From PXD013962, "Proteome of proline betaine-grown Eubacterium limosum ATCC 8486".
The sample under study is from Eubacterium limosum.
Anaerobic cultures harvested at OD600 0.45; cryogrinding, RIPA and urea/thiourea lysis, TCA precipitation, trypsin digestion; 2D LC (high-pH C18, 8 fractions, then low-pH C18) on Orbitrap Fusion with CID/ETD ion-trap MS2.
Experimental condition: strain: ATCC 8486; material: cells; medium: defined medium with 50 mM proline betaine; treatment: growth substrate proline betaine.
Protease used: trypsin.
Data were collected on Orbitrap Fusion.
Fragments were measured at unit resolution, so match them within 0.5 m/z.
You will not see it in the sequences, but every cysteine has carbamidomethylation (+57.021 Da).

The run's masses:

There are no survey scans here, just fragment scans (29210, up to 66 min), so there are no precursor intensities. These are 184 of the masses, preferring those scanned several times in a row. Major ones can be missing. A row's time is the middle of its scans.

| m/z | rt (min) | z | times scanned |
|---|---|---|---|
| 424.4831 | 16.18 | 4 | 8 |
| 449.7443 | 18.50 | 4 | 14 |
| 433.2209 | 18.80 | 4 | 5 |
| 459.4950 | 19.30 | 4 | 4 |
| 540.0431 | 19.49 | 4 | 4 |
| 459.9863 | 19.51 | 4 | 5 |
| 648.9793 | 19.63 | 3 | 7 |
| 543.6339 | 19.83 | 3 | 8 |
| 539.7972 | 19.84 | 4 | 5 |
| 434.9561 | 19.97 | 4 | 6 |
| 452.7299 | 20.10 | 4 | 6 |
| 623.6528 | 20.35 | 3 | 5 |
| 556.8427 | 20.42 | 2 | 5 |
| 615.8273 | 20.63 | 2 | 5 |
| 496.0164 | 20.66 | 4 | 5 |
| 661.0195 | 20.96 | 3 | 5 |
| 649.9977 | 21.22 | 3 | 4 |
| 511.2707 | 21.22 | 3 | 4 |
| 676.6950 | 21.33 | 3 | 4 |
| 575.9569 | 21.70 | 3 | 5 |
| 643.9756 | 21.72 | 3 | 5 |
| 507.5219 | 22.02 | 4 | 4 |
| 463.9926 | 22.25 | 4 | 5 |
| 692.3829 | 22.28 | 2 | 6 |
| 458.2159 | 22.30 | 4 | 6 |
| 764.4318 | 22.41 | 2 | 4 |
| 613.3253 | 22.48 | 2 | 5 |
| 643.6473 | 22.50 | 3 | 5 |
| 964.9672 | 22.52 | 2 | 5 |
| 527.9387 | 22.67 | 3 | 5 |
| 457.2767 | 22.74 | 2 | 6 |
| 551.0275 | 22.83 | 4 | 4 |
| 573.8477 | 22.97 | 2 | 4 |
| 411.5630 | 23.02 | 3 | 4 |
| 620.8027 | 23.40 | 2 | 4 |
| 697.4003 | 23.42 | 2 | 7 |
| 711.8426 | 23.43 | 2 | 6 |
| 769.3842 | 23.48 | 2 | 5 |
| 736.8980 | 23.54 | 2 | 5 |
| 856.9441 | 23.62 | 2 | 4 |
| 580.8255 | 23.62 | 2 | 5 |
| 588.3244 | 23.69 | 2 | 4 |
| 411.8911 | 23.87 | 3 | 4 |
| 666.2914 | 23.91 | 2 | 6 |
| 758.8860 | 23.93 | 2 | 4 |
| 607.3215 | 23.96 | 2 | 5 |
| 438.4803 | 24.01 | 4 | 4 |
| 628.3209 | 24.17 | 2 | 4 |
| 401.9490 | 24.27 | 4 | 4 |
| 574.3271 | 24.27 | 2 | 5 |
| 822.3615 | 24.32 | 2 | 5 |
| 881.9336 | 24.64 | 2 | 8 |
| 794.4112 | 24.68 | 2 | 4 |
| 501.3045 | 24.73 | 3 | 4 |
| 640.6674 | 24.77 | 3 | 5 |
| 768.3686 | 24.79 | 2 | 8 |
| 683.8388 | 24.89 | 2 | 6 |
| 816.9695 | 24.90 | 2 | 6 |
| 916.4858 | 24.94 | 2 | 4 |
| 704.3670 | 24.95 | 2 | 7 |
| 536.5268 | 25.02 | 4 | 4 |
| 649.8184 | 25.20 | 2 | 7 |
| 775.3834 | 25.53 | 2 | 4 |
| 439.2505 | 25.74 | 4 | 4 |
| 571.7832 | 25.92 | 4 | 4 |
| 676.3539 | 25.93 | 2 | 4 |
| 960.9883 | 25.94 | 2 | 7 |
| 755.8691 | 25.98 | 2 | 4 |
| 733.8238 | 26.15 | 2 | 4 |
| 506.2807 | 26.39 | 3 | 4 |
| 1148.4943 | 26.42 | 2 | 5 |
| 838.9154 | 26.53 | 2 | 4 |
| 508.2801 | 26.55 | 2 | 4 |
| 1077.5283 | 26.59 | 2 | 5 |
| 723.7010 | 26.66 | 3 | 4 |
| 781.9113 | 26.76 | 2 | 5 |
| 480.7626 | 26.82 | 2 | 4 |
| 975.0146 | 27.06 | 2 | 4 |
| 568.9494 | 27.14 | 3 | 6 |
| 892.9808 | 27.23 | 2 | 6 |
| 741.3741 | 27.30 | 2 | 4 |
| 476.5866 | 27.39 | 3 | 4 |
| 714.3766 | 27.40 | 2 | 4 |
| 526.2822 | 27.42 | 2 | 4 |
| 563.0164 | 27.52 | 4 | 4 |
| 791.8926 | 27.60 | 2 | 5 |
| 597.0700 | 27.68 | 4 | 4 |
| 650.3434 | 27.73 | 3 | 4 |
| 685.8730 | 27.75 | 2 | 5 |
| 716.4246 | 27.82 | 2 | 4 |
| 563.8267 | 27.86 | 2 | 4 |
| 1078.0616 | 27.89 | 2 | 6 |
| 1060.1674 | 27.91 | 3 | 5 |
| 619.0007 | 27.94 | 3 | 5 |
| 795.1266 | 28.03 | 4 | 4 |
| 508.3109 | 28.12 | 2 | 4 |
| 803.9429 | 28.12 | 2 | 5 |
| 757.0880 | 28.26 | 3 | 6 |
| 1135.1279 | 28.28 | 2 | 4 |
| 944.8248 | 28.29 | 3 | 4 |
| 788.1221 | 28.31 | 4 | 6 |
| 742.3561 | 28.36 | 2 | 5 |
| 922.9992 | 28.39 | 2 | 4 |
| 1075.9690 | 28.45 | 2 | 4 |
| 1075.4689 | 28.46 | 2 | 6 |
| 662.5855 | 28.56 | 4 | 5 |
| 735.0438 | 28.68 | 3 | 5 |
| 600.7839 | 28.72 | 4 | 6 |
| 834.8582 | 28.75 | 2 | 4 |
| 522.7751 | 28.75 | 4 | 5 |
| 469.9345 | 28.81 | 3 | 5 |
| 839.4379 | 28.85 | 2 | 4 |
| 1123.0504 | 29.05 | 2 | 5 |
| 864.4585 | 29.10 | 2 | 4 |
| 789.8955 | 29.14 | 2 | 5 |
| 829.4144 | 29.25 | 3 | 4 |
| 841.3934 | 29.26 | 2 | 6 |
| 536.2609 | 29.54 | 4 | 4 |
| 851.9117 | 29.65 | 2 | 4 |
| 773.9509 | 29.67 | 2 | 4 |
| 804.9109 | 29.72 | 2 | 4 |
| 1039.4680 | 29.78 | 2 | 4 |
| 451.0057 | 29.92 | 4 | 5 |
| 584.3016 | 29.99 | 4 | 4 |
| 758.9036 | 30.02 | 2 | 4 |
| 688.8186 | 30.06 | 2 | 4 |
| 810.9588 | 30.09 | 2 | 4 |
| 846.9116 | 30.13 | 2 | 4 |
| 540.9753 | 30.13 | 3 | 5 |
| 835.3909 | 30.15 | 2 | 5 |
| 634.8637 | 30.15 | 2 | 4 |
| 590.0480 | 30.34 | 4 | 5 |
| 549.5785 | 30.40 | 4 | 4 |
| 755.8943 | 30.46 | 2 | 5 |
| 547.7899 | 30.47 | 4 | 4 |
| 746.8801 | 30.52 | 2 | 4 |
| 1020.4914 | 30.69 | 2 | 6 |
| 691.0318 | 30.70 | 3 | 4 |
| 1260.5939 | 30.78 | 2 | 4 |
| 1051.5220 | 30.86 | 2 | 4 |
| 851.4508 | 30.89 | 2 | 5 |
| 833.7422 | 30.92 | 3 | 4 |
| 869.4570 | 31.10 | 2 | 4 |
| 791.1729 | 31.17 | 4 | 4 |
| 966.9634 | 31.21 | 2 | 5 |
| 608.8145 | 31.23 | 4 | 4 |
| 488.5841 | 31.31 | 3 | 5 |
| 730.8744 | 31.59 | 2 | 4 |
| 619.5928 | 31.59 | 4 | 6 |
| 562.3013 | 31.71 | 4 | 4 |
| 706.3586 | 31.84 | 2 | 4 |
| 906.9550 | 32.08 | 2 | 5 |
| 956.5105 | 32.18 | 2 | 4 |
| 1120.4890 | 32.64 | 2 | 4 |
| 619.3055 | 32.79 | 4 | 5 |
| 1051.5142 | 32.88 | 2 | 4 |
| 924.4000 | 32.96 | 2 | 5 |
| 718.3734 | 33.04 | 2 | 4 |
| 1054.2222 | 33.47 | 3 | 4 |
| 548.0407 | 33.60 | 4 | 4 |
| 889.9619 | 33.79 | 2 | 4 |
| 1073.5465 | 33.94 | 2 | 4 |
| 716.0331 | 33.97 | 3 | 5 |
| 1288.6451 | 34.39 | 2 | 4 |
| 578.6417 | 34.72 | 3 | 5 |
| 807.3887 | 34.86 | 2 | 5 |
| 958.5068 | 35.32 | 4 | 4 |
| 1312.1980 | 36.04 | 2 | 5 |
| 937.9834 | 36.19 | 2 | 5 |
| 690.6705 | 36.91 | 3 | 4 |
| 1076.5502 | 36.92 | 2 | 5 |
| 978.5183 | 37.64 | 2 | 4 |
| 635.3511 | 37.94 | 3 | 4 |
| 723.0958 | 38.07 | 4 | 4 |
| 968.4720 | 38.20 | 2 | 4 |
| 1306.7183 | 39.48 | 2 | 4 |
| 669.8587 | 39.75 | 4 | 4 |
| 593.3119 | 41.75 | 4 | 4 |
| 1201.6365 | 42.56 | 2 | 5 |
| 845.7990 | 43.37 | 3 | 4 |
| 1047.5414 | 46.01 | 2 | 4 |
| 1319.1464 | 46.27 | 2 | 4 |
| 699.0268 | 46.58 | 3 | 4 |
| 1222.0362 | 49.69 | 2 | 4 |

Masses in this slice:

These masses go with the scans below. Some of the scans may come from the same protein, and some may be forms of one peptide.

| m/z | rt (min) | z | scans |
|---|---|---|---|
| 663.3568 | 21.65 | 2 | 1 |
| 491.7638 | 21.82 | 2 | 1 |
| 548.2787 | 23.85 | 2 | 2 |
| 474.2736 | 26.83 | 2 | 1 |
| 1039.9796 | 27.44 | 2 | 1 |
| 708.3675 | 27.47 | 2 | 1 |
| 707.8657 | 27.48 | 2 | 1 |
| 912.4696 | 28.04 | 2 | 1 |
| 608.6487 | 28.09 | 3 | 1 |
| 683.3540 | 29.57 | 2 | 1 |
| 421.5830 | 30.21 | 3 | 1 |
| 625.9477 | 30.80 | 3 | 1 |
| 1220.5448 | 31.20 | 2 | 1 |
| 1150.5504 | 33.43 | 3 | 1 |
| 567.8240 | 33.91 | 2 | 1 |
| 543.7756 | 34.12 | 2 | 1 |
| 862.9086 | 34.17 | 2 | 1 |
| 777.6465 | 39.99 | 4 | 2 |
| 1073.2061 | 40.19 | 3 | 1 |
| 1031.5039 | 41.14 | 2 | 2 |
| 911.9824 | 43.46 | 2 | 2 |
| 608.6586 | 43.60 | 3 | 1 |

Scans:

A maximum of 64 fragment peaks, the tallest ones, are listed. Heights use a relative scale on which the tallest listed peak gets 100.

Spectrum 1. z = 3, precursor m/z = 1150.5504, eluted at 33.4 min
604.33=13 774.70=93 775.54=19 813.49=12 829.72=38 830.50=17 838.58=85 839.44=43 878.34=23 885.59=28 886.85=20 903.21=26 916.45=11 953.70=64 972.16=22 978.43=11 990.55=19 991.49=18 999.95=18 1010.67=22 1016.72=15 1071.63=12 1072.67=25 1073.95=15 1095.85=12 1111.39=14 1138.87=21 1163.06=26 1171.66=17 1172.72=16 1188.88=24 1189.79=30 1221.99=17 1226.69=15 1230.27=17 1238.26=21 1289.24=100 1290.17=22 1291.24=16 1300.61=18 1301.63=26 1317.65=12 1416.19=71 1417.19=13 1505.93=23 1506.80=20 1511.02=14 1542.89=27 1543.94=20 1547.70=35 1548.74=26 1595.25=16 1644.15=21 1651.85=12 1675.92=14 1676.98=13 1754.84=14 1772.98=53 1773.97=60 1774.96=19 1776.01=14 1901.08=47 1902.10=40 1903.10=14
Ions assigned: y6 604.33, y15²⁺ 774.70, y16-H2O²⁺ 829.72, y16²⁺ 838.58, y17²⁺ 903.21, y18²⁺ 953.70, y9 990.55, b10 1072.67, b11 1171.66, b11 13C 1172.72, y22²⁺ 1188.88, y11 1189.79, y23²⁺ 1238.26, b12 1300.61, b14 1542.89, b14 13C 1543.94, y15 1547.70, y15 13C 1548.74, y16 1675.92, y16 13C 1676.98, b16 1772.98, b16 13C 1773.97, b17 1901.08, b17 13C 1902.10
Possible sequences:
1. VLVDESCGLVVEEITEQPSSSQAEEQSAGEIK selected as M+2 (probable)
Source protein: tRNA-specific adenosine deaminase (tadA, A0AAC9QYI6)

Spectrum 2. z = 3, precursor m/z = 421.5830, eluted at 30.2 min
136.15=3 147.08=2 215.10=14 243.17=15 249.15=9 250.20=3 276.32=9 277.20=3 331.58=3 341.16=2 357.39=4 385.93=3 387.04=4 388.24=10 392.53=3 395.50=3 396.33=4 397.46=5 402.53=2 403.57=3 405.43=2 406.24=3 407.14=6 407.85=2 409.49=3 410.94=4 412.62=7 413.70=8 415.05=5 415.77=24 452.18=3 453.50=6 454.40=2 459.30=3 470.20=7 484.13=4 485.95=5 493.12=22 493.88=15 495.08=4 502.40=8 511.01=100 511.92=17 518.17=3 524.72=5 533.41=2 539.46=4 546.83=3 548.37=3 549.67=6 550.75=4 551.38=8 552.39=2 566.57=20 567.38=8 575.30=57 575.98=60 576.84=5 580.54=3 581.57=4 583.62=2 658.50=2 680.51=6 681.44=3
Ions assigned: imm(Y) 136.15, y1 147.08, a2 215.10, b2 243.17, y4²⁺ 276.32, y3 388.24, precursor-H2O³⁺ 415.77, b4 470.20, y8²⁺ 511.01, y4 551.38, y4 13C 552.39, y9-H2O²⁺ 566.57, y9²⁺ 575.30, y5 680.51, y5 13C 681.44
Possible sequences:
1. IENLLEYLKK (secure)
Source protein: tRNA-specific adenosine deaminase (tadA, A0AAC9QYI6)

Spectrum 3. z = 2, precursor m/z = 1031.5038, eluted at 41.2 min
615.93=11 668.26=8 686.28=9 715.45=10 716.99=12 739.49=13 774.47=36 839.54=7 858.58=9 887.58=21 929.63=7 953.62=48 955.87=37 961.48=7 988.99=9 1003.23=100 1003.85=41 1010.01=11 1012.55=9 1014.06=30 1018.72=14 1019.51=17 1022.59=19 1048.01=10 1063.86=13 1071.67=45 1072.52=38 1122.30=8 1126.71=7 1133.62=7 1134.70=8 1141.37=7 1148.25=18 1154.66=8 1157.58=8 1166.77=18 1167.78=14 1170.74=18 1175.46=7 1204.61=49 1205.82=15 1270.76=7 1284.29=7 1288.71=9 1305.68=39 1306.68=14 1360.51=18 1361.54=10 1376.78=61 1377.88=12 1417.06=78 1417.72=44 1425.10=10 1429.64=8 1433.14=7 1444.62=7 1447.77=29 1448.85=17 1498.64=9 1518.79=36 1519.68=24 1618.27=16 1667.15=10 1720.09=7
Ions assigned: y15-H2O²⁺ 715.45, b8-NH3 739.49, y8 774.47, b9-H2O 839.54, y9 887.58, y10 1018.72, y11 1133.62, b12-NH3 1157.58, y12 1204.61, b13-NH3 1270.76, y13-NH3 1288.71, y13 1305.68, y13 13C 1306.68, y14 1376.78, y14 13C 1377.88, y15 1447.77, y15 13C 1448.85, y16 1518.79, y16 13C 1519.68
Possible sequences:
1. TLNDVAAATADMLGDLAEAAK selected as M+1 (probable)
Source protein: Uncharacterized protein (B2M23_20060, A0AAC9QXQ8)

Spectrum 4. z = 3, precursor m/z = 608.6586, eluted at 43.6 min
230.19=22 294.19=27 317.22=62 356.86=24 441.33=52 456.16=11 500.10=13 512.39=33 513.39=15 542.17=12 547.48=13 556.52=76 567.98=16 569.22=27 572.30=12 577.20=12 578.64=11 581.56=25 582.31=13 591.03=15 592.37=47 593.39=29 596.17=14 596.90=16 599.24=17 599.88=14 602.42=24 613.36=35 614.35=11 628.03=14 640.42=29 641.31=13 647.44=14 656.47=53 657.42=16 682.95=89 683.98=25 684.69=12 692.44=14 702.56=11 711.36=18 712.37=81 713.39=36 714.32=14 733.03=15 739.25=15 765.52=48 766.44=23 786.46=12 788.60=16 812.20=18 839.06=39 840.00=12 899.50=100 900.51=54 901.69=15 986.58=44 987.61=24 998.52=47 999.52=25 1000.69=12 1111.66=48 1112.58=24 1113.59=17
Ions assigned: y2 294.19, y6²⁺ 356.86, y3 441.33, b11²⁺ 500.10, y4 512.39, y4 13C 513.39, b12-H2O²⁺ 547.48, b12²⁺ 556.52, y11²⁺ 592.37, b13-H2O²⁺ 596.90, precursor-H2O³⁺ 602.42, y5 613.36, y5 13C 614.35, y12²⁺ 628.03, b7 640.42, b7 13C 641.31, b14-H2O²⁺ 647.44, b14²⁺ 656.47, b15-H2O²⁺ 682.95, y13²⁺ 684.69, b8 711.36, y6 712.37, y6 13C 713.39, b16²⁺ 765.52, b17²⁺ 839.06, b11 998.52, b11 13C 999.52, b12 1111.66
Possible sequences:
1. IGGDILAAGDDLVTAFFK selected as M+1 (secure)
Source protein: Uncharacterized protein (B2M23_12390, A0AAC9QV90)

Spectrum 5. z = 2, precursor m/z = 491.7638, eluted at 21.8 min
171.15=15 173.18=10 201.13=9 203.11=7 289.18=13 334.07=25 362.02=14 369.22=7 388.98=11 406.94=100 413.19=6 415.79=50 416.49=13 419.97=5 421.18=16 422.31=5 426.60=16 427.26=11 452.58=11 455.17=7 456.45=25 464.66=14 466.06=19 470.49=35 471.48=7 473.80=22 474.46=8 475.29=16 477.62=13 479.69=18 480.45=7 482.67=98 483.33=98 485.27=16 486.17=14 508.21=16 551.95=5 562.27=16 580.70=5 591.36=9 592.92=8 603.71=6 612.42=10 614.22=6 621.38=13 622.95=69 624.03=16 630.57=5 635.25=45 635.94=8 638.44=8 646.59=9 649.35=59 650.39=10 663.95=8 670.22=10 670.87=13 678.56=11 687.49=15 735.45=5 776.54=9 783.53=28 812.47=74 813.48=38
Ions assigned: b2 171.15, b3 334.07, y7²⁺ 406.94, b4 421.18, b4 13C 422.31, y4 475.29, precursor-H2O²⁺ 482.67, b5 508.21, y5 562.27, b6 621.38, y6 649.35, y6 13C 650.39, b7 735.45, y7 812.47, y7 13C 813.48
Possible sequences:
1. GLYSSLNTK (secure)
Source protein: tRNA-specific adenosine deaminase (tadA, A0AAC9QYI6)

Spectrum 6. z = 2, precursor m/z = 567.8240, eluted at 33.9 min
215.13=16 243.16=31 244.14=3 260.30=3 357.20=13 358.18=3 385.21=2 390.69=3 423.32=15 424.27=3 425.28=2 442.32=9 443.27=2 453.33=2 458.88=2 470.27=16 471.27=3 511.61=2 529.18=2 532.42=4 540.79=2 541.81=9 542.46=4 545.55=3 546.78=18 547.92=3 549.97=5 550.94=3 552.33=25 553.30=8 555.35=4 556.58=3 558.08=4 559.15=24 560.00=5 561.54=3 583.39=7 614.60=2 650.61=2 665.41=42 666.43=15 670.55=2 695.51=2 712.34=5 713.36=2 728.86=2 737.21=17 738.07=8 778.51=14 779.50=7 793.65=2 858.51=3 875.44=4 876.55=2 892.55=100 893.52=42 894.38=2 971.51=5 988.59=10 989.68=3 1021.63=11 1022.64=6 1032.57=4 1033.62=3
Compared with scan 2, the neutral mass is about 128.09 Da lighter. Shared peaks include scan 2's b2 and b4. Shifted by that mass: that scan's y3 to 260.30 (y2 here), y4 to 423.32 (y3 here), y5 to 552.33 (y4 here).
Ions assigned: a2 215.13, b2 243.16, y2 260.30, b3 357.20, b3 13C 358.18, y3 423.32, y3 13C 424.27, a4 442.32, b4-NH3 453.33, b4 470.27, b4 13C 471.27, y4 552.33, y4 13C 553.30, a5 555.35, precursor-H2O²⁺ 559.15, b5 583.39, y5 665.41, y5 13C 666.43, b6 712.34, b6 13C 713.36, y6 778.51, y6 13C 779.50, b7-NH3 858.51, b7 875.44, b7 13C 876.55, y7 892.55, y7 13C 893.52, b8-NH3 971.51, b8 988.59, b8 13C 989.68, y8 1021.63, y8 13C 1022.64
Possible sequences:
1. IENLLEYLK (secure)
Source protein: tRNA-specific adenosine deaminase (tadA, A0AAC9QYI6)

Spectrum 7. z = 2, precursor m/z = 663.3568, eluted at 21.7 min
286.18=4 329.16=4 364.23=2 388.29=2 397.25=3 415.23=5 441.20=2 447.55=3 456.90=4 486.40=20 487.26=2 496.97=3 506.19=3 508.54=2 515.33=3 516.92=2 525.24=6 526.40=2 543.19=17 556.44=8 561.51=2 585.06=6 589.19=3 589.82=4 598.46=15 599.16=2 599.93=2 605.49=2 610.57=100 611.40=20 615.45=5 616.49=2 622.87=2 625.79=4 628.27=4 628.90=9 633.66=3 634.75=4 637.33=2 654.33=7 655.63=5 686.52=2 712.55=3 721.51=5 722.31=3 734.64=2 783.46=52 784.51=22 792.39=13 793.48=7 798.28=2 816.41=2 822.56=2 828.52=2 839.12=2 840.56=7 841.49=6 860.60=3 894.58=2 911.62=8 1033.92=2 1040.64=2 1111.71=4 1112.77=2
Ions assigned: b3 286.18, b4-H2O 397.25, b4 415.23, y4 486.40, y4 13C 487.26, a5 515.33, b5-H2O 525.24, b5 543.19, y10²⁺ 556.44, y5-NH3 598.46, y5 615.45, y5 13C 616.49, y6 686.52, y7 783.46, y7 13C 784.51, b8-H2O 822.56, b8 840.56, y8 911.62, y9 1040.64, y10 1111.71, y10 13C 1112.77
Possible sequences:
1. TLAEQPAEPITR (secure)
Source protein: Uncharacterized protein (B2M23_12390, A0AAC9QV90)

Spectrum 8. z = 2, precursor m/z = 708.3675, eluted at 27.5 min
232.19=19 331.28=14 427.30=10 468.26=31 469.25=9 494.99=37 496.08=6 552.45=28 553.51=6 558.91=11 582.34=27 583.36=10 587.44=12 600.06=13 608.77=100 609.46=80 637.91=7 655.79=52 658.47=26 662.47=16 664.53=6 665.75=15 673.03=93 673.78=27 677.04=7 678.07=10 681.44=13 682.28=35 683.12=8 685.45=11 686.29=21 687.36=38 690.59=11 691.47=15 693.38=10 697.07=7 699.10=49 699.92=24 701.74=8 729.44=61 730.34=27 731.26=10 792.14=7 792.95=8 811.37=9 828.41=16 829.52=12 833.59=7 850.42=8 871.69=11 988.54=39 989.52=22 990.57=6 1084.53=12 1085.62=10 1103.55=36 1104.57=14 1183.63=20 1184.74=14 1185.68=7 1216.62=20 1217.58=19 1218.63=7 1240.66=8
Ions assigned: y2 232.19, y3 331.28, b4 427.30, y4 468.26, y4 13C 469.25, y8²⁺ 494.99, y9²⁺ 552.45, y5 582.34, y5 13C 583.36, b5 587.44, y10²⁺ 608.77, b6 686.29, precursor-H2O²⁺ 699.10, y6 729.44, y6 13C 730.34, y7 828.41, b7 833.59, y8 988.54, y8 13C 989.52, b9 1084.53, b9 13C 1085.62, y9 1103.55, y9 13C 1104.57, b10 1183.63, b10 13C 1184.74, y10 1216.62, y10 13C 1217.58, b11 1240.66
Possible sequences:
1. VVLDCVFNHVGR selected as M+1 (secure)
Source protein: tRNA-specific adenosine deaminase (tadA, A0AAC9QYI6)

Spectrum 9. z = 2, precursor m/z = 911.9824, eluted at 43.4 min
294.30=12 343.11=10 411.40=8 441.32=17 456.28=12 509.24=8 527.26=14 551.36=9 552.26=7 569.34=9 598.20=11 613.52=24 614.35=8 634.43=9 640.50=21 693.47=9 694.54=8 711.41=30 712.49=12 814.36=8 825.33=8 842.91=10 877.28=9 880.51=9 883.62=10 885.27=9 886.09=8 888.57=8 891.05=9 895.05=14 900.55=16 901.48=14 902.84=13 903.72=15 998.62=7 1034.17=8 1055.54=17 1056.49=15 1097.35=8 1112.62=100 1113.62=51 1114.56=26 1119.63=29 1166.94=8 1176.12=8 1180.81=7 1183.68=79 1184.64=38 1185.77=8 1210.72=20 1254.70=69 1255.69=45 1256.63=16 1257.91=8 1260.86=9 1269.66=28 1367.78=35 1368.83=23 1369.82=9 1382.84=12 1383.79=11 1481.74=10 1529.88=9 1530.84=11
Ions assigned: y2 294.30, b4 343.11, y3 441.32, b5 456.28, b6-H2O 551.36, b6 569.34, y5 613.52, y5 13C 614.35, b7 640.50, b8-H2O 693.47, b8 711.41, y6 712.49, b10 883.62, b11 998.62, y9 1055.54, y9 13C 1056.49, y10 1112.62, y10 13C 1113.62, y11 1183.68, y11 13C 1184.64, b13 1210.72, y12 1254.70, y12 13C 1255.69, y13 1367.78, y13 13C 1368.83, b15 1382.84, b15 13C 1383.79, b16 1529.88
Possible sequences:
1. IGGDILAAGDDLVTAFFK (secure)
Source protein: Uncharacterized protein (B2M23_12390, A0AAC9QV90)

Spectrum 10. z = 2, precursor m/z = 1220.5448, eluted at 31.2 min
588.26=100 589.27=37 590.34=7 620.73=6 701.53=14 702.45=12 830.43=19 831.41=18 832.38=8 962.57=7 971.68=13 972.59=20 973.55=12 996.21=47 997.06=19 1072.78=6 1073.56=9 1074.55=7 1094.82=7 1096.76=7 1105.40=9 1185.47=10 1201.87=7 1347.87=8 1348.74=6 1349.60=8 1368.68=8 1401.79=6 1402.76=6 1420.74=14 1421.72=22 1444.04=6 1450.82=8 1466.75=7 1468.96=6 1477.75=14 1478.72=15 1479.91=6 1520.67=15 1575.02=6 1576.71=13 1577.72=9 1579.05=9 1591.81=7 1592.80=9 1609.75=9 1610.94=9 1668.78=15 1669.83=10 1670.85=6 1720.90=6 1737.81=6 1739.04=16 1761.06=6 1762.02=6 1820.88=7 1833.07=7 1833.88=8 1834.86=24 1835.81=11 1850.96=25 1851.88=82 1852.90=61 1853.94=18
Ions assigned: y6 588.26, y6 13C 589.27, y7 701.53, y8 830.43, y11 or b9-NH3 1073.56, y14 1477.75, y14 13C 1478.72, y15 1576.71, y15 13C 1577.72, b14-NH3 1591.81, b15-NH3 1720.90, b15 1737.81, b16 1850.96
Possible sequences:
1. DLYNNEIVECDGSVEIPGDSGR selected as M+2 (uncertain)
2. DLYNDEIVECDGSVEIPGDSGR selected as M+1 (outside chance)
3. DLYNN[Deamidated]EIVECDGSVEIPGDSGR selected as M+1 (outside chance)
4. DLYN[Deamidated]NEIVECDGSVEIPGDSGR selected as M+1 (outside chance)
Source protein: tRNA-specific adenosine deaminase (tadA, A0AAC9QYI6), if the peptide is right

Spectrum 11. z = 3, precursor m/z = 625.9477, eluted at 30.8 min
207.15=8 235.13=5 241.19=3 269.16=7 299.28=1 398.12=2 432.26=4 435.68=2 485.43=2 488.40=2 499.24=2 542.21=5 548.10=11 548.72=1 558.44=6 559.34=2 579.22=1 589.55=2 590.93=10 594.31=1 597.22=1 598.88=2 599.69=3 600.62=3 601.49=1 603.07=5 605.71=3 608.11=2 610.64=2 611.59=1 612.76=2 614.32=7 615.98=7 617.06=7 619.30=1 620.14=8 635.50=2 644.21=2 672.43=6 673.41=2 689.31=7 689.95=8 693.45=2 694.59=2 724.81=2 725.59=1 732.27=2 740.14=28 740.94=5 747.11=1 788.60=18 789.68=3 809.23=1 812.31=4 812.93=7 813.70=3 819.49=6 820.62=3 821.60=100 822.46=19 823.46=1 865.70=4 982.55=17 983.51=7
Ions assigned: a2 207.15, b2 235.13, b3 398.12, b4 499.24, y13³⁺ 548.10, y10²⁺ 615.98, y11²⁺ 689.31, y12²⁺ 740.14, y13²⁺ 821.60
Possible sequences:
1. SFYTFNFVDNHDVDR (secure)
Source protein: tRNA-specific adenosine deaminase (tadA, A0AAC9QYI6)

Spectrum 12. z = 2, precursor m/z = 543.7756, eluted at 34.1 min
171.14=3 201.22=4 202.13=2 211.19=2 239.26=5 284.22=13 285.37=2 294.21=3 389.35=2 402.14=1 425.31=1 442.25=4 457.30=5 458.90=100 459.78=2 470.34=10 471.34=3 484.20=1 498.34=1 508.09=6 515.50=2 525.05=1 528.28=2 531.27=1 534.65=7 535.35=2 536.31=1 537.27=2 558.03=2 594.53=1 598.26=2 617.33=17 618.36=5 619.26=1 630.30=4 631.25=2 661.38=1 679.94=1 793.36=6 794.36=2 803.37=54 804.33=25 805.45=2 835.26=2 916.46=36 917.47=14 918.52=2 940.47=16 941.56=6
Ions assigned: b2 171.14, b3 284.22, y2 294.21, a4 442.25, y3 457.30, y6²⁺ 458.90, b4 470.34, b4 13C 471.34, y4 617.33, y4 13C 618.36, b5 630.30, b5 13C 631.25, b6 793.36, b6 13C 794.36, y5 803.37, y5 13C 804.33, y6 916.46, y6 13C 917.47, b7 940.47, b7 13C 941.56
Possible sequences:
1. GLLWCYFK (secure)
Source protein: Uncharacterized protein (B2M23_12390, A0AAC9QV90)

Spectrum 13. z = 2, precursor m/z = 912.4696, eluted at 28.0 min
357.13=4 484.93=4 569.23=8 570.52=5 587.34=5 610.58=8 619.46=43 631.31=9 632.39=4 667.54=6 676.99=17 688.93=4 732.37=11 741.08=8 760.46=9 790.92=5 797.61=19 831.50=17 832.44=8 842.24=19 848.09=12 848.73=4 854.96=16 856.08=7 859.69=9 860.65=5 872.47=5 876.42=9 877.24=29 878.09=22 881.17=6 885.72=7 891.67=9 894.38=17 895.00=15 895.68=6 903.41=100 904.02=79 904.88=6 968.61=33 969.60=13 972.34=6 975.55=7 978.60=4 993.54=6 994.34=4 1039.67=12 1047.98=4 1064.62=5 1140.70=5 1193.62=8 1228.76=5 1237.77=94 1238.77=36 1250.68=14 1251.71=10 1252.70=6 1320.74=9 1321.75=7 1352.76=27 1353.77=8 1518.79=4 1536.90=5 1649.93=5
Ions assigned: y8²⁺ 484.93, b5-H2O 569.23, b5 587.34, y11-H2O²⁺ 610.58, y11²⁺ 619.46, y5 631.31, y5 13C 632.39, y12²⁺ 676.99, y13²⁺ 741.08, y6 760.46, y14²⁺ 797.61, y7 831.50, y7 13C 832.44, y15²⁺ 848.09, precursor-H2O²⁺ 903.41, y8 968.61, y8 13C 969.60, b9-H2O 975.55, b9 993.54, y9 1039.67, b10 1064.62, y10 1140.70, b11 1193.62, y11 1237.77, y11 13C 1238.77, y12 1352.76, y12 13C 1353.77, b14-H2O 1518.79, b14 1536.90, b15 1649.93
Possible sequences:
1. ETLQDPTAHAEMLVIR (secure)
Source protein: tRNA-specific adenosine deaminase (tadA, A0AAC9QYI6)

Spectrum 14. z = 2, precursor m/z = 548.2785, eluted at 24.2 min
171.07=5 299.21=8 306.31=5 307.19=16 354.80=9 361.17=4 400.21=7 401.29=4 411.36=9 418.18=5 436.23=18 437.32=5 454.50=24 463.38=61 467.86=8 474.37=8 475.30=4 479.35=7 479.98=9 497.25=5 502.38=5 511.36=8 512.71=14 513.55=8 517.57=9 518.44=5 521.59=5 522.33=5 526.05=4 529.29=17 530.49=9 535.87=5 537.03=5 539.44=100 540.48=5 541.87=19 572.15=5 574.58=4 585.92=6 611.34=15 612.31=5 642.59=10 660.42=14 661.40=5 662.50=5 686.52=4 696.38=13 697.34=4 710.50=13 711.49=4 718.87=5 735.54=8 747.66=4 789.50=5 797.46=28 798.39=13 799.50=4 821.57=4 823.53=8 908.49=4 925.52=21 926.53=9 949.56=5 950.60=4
Ions assigned: b2 171.07, b3 299.21, y2 307.19, b4 400.21, y3-H2O 418.18, y3 436.23, y3 13C 437.32, y7-H2O²⁺ 454.50, y7²⁺ 463.38, y8²⁺ 512.71, b5-H2O 529.29, precursor-H2O²⁺ 539.44, b6 660.42, b6 13C 661.40, y5 696.38, y5 13C 697.34, b7 789.50, y6 797.46, y6 13C 798.39, y7-NH3 908.49, y7 925.52, y7 13C 926.53, b8 949.56, b8 13C 950.60
Possible sequences:
1. AVQTFLECK (secure)
Source protein: Uncharacterized protein (B2M23_12390, A0AAC9QV90)

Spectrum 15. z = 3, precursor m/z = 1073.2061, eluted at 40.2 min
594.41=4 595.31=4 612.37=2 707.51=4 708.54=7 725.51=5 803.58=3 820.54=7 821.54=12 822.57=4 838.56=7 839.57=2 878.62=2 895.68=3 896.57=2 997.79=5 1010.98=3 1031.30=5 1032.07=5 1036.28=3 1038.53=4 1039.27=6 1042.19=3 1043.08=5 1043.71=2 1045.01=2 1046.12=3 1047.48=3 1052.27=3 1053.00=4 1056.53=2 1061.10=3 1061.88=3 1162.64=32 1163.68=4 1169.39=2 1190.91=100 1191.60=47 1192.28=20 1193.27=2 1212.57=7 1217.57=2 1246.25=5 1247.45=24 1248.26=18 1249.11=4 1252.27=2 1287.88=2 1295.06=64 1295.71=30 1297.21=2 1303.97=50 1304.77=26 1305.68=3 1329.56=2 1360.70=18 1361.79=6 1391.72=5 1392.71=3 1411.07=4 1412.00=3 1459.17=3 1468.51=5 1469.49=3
Ions assigned: b6 612.37, b8-NH3 821.54, b8-NH3 13C 822.57, b8 838.56, b8 13C 839.57, b20²⁺ 1043.08, y21²⁺ 1190.91, y22²⁺ 1247.45, y23-NH3²⁺ or y23-H2O²⁺ 1295.06, y23²⁺ 1303.97, y12 1468.51, y12 13C 1469.49
Possible sequences:
1. LGINTILLGPLFSSVSHGYDTTDYYTVDR (secure)
Source protein: tRNA-specific adenosine deaminase (tadA, A0AAC9QYI6)

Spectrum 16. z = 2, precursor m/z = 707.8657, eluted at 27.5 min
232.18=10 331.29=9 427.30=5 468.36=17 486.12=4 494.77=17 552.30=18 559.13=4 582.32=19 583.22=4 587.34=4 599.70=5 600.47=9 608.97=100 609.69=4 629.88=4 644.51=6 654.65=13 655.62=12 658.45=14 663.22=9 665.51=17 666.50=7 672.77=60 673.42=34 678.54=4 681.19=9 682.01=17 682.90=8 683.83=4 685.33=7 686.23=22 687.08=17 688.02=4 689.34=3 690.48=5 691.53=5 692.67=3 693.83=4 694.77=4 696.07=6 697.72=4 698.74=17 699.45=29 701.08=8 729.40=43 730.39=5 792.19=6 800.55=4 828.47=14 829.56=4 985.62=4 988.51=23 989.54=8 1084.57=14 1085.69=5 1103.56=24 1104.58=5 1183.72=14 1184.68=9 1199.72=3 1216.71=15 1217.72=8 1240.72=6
Ions assigned: y2 232.18, y3 331.29, b4 427.30, y4 468.36, y8²⁺ 494.77, y9²⁺ 552.30, y5 582.32, y5 13C 583.22, b5 587.34, y10²⁺ 608.97, y11²⁺ or a6 658.45, precursor-H2O²⁺ 698.74, y6 729.40, y6 13C 730.39, y7 828.47, y7 13C 829.56, y8 988.51, y8 13C 989.54, b9 1084.57, b9 13C 1085.69, y9 1103.56, y9 13C 1104.58, b10 1183.72, b10 13C 1184.68, y10 1216.71, y10 13C 1217.72, b11 1240.72
Possible sequences:
1. VVLDCVFNHVGR (secure)
Source protein: tRNA-specific adenosine deaminase (tadA, A0AAC9QYI6)

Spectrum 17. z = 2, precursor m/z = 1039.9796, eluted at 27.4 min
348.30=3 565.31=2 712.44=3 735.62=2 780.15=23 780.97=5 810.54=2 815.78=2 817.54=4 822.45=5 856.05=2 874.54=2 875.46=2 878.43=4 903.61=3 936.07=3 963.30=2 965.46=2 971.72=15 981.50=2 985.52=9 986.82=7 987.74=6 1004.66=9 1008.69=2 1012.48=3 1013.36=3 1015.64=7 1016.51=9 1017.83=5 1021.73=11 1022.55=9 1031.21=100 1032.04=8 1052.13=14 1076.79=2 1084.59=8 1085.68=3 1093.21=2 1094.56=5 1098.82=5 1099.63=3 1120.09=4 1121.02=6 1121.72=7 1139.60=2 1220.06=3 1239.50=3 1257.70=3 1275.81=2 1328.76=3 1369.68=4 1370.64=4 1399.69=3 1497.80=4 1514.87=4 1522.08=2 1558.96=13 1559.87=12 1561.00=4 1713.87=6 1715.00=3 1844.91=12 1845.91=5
Ions assigned: b3-H2O 348.30, y4 565.31, y7 822.45, y17²⁺ 971.72, b9 981.50, y8 985.52, precursor-H2O²⁺ 1031.21, b10 1094.56, b11 1257.70, y11 1328.76, y12 1399.69, b14-NH3 1497.80, b14 1514.87, y15 1713.87, y15 13C 1715.00, y16 1844.91, y16 13C 1845.91
Possible sequences:
1. HPMLSNATEIYSGICEEK (secure)
Source protein: tRNA-specific adenosine deaminase (tadA, A0AAC9QYI6)

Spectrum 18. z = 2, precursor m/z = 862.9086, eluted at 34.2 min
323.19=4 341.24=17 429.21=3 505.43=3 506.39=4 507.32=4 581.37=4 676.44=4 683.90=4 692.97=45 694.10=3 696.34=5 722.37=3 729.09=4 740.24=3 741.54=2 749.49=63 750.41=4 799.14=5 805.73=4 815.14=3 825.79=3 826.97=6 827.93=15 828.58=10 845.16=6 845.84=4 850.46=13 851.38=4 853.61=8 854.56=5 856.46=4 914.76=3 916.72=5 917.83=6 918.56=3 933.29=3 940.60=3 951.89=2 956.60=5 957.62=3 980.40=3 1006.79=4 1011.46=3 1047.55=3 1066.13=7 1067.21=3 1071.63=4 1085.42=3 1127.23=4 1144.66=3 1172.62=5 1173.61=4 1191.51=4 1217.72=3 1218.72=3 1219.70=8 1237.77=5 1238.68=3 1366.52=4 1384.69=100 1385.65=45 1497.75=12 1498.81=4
Ions assigned: b3 341.24, y4 581.37, y11²⁺ 692.97, y5 696.34, y12²⁺ 749.49, precursor-H2O²⁺ 853.61, y7 956.60, y7 13C 957.62, y8 1071.63, b10 1144.66, y9 1172.62, y9 13C 1173.61, y11 1384.69, y11 13C 1385.65, y12 1497.75, y12 13C 1498.81
Possible sequences:
1. NILPDTDFLDNYER (secure)
Source protein: Uncharacterized protein (B2M23_12390, A0AAC9QV90)

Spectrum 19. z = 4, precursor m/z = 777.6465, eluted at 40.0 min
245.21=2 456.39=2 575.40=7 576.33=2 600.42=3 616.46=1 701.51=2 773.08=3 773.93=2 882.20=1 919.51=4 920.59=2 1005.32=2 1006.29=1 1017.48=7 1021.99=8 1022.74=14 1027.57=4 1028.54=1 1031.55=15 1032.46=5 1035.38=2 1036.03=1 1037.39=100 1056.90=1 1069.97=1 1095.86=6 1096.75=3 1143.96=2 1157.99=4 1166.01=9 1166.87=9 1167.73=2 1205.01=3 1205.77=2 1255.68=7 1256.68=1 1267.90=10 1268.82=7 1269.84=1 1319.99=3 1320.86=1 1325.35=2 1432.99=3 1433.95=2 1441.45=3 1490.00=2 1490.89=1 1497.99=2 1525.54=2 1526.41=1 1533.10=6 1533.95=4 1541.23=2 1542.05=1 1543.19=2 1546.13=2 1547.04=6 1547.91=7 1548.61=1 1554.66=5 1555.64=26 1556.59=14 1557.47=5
Ions assigned: none
Possible sequences: unassigned

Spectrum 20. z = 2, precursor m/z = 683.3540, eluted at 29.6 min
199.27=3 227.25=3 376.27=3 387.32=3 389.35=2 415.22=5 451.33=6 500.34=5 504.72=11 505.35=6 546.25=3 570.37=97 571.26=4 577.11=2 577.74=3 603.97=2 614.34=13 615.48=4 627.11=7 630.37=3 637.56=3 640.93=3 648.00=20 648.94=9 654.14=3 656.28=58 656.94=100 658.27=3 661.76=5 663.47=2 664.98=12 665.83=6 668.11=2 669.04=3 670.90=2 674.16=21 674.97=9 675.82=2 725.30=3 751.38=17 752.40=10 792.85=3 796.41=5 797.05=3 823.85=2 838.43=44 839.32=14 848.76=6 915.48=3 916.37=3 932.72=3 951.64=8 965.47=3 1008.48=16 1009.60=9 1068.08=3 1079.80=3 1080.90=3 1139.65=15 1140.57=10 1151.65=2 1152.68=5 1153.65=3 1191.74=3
Ions assigned: a2 199.27, b2 227.25, y5²⁺ 376.27, a4 387.32, b4 415.22, y3 451.33, a5 500.34, y8²⁺ 504.72, y9²⁺ 570.37, y4 614.34, precursor-H2O²⁺ 674.16, y5 751.38, y6 838.43, y6 13C 839.32, b8 915.48, y7 951.64, y8 1008.48, y8 13C 1009.60, y9 1139.65, y9 13C 1140.57, b10 1191.74
Possible sequences:
1. LIMGISHYFER (secure)
Source protein: Uncharacterized protein (B2M23_12390, A0AAC9QV90)

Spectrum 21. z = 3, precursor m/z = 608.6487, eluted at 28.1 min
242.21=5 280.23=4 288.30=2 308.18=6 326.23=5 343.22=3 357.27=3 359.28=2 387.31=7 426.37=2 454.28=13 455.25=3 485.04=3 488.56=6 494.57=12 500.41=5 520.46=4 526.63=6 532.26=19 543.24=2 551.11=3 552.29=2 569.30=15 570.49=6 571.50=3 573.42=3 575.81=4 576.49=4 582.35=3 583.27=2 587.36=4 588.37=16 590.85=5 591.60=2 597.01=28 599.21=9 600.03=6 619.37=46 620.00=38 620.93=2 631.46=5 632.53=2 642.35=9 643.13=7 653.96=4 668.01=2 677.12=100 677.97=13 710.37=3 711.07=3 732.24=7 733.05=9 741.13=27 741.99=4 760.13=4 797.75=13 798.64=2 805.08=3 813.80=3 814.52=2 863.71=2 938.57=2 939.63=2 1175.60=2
The same neutral mass as scan 13, in a different charge state and at about the same time. Shared peaks include that scan's b5, y5, y8²⁺, y11²⁺, y12²⁺, y13²⁺ and y14²⁺.
Ions assigned: y2 288.30, b3-H2O 326.23, y3 387.31, b4-H2O 454.28, y8²⁺ 485.04, y13³⁺ 494.57, y4 500.41, y9²⁺ 520.46, y14³⁺ 532.26, b5-H2O 569.30, b5-H2O 13C 570.49, b5 587.36, b11-H2O²⁺ 588.37, b11²⁺ 597.01, y11²⁺ 619.37, y5 631.46, y5 13C 632.53, y12²⁺ 677.12, y13²⁺ 741.13, y14²⁺ 797.75
Possible sequences:
1. ETLQDPTAHAEMLVIR (secure)
Source protein: tRNA-specific adenosine deaminase (tadA, A0AAC9QYI6)

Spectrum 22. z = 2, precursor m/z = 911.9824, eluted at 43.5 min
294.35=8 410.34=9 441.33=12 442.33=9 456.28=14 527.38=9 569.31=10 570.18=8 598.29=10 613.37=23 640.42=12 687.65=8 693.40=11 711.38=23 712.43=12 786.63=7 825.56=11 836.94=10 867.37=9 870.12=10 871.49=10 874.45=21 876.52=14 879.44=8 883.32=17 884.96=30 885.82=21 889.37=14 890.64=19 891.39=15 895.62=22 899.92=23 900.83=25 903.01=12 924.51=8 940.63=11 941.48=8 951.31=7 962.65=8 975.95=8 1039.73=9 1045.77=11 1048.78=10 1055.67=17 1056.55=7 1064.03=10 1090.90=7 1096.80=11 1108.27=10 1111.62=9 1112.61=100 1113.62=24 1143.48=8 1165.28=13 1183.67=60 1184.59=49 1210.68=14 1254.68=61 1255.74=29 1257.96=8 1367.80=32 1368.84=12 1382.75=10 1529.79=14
The same precursor as scan 9 and at about the same time. Shared peaks include that scan's y3, y5, y6, y9, y10, y11, y12 and y13.
Ions assigned: y2 294.35, y3 441.33, b5 456.28, b6 569.31, y5 613.37, b7 640.42, b8-H2O 693.40, b8 711.38, y6 712.43, y7 825.56, precursor-H2O²⁺ 903.01, y8 940.63, y8 13C 941.48, y9 1055.67, y9 13C 1056.55, b12 1111.62, y10 1112.61, y10 13C 1113.62, y11 1183.67, y11 13C 1184.59, b13 1210.68, y12 1254.68, y12 13C 1255.74, y13 1367.80, y13 13C 1368.84, b15 1382.75, b16 1529.79
Possible sequences:
1. IGGDILAAGDDLVTAFFK (secure)
Source protein: Uncharacterized protein (B2M23_12390, A0AAC9QV90)

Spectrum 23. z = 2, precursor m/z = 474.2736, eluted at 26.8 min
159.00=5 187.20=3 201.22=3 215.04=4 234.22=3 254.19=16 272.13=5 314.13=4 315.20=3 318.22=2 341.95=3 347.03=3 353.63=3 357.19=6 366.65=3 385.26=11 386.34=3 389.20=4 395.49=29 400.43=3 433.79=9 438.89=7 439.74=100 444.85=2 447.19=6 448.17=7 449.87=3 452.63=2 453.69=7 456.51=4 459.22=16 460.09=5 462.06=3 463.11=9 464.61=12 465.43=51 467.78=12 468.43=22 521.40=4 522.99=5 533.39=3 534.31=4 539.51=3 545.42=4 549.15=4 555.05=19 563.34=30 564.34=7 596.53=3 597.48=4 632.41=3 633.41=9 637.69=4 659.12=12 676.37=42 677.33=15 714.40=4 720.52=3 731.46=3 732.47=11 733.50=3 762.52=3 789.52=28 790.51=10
Ions assigned: b2 159.00, y2 234.22, b3-H2O 254.19, b3 272.13, b4 385.26, b4 13C 386.34, y7²⁺ 395.49, precursor-H2O²⁺ 465.43, y5 563.34, y5 13C 564.34, y6 676.37, y6 13C 677.33, b7 714.40, y7 789.52, y7 13C 790.51
Possible sequences:
1. ASLIDTLSK (secure)
Source protein: Uncharacterized protein (B2M23_12390, A0AAC9QV90)

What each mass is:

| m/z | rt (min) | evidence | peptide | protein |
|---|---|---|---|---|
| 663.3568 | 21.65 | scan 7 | TLAEQPAEPITR | Uncharacterized protein (A0AAC9QV90) |
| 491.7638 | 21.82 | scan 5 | GLYSSLNTK | tadA |
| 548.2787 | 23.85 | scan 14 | AVQTFLECK | Uncharacterized protein (A0AAC9QV90) |
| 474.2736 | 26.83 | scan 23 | ASLIDTLSK | Uncharacterized protein (A0AAC9QV90) |
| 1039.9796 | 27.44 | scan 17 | HPMLSNATEIYSGICEEK | tadA |
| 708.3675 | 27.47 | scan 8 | VVLDCVFNHVGR selected as M+1 | tadA |
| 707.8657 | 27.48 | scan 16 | VVLDCVFNHVGR | tadA |
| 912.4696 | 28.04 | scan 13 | ETLQDPTAHAEMLVIR | tadA |
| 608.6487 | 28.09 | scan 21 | ETLQDPTAHAEMLVIR | tadA |
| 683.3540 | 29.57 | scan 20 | LIMGISHYFER | Uncharacterized protein (A0AAC9QV90) |
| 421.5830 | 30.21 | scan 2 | IENLLEYLKK | tadA |
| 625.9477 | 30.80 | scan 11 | SFYTFNFVDNHDVDR | tadA |
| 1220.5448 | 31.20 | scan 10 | DLYNNEIVECDGSVEIPGDSGR selected as M+2 (only a guess) | tadA, if the peptide is right |
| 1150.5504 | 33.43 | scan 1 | VLVDESCGLVVEEITEQPSSSQAEEQSAGEIK selected as M+2 | tadA |
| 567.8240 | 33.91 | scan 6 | IENLLEYLK | tadA |
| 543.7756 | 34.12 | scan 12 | GLLWCYFK | Uncharacterized protein (A0AAC9QV90) |
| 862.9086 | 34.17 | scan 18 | NILPDTDFLDNYER | Uncharacterized protein (A0AAC9QV90) |
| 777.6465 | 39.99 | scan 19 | no label | - |
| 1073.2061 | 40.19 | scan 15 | LGINTILLGPLFSSVSHGYDTTDYYTVDR | tadA |
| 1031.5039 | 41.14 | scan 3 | TLNDVAAATADMLGDLAEAAK selected as M+1 | Uncharacterized protein (A0AAC9QXQ8) |
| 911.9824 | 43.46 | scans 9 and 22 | IGGDILAAGDDLVTAFFK | Uncharacterized protein (A0AAC9QV90) |
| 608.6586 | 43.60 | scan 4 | IGGDILAAGDDLVTAFFK selected as M+1 | Uncharacterized protein (A0AAC9QV90) |

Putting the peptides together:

- Scans 1, 2, 5, 6, 8, 11, 13, 15, 16, 17 and 21: 9 peptides of tRNA-specific adenosine deaminase (tadA, A0AAC9QYI6). These scans cover residues 36-74, 96-107, 242-250, 271-285, 436-467, 526-541 and 600-617 of its 630 residues. Scan 10 may belong here too.
- Scans 4, 7, 9, 12, 14, 18, 20, 22 and 23: 7 peptides of Uncharacterized protein (B2M23_12390, A0AAC9QV90). These scans cover residues 439-449, 562-578, 583-600, 626-648 and 654-665 of its 701 residues.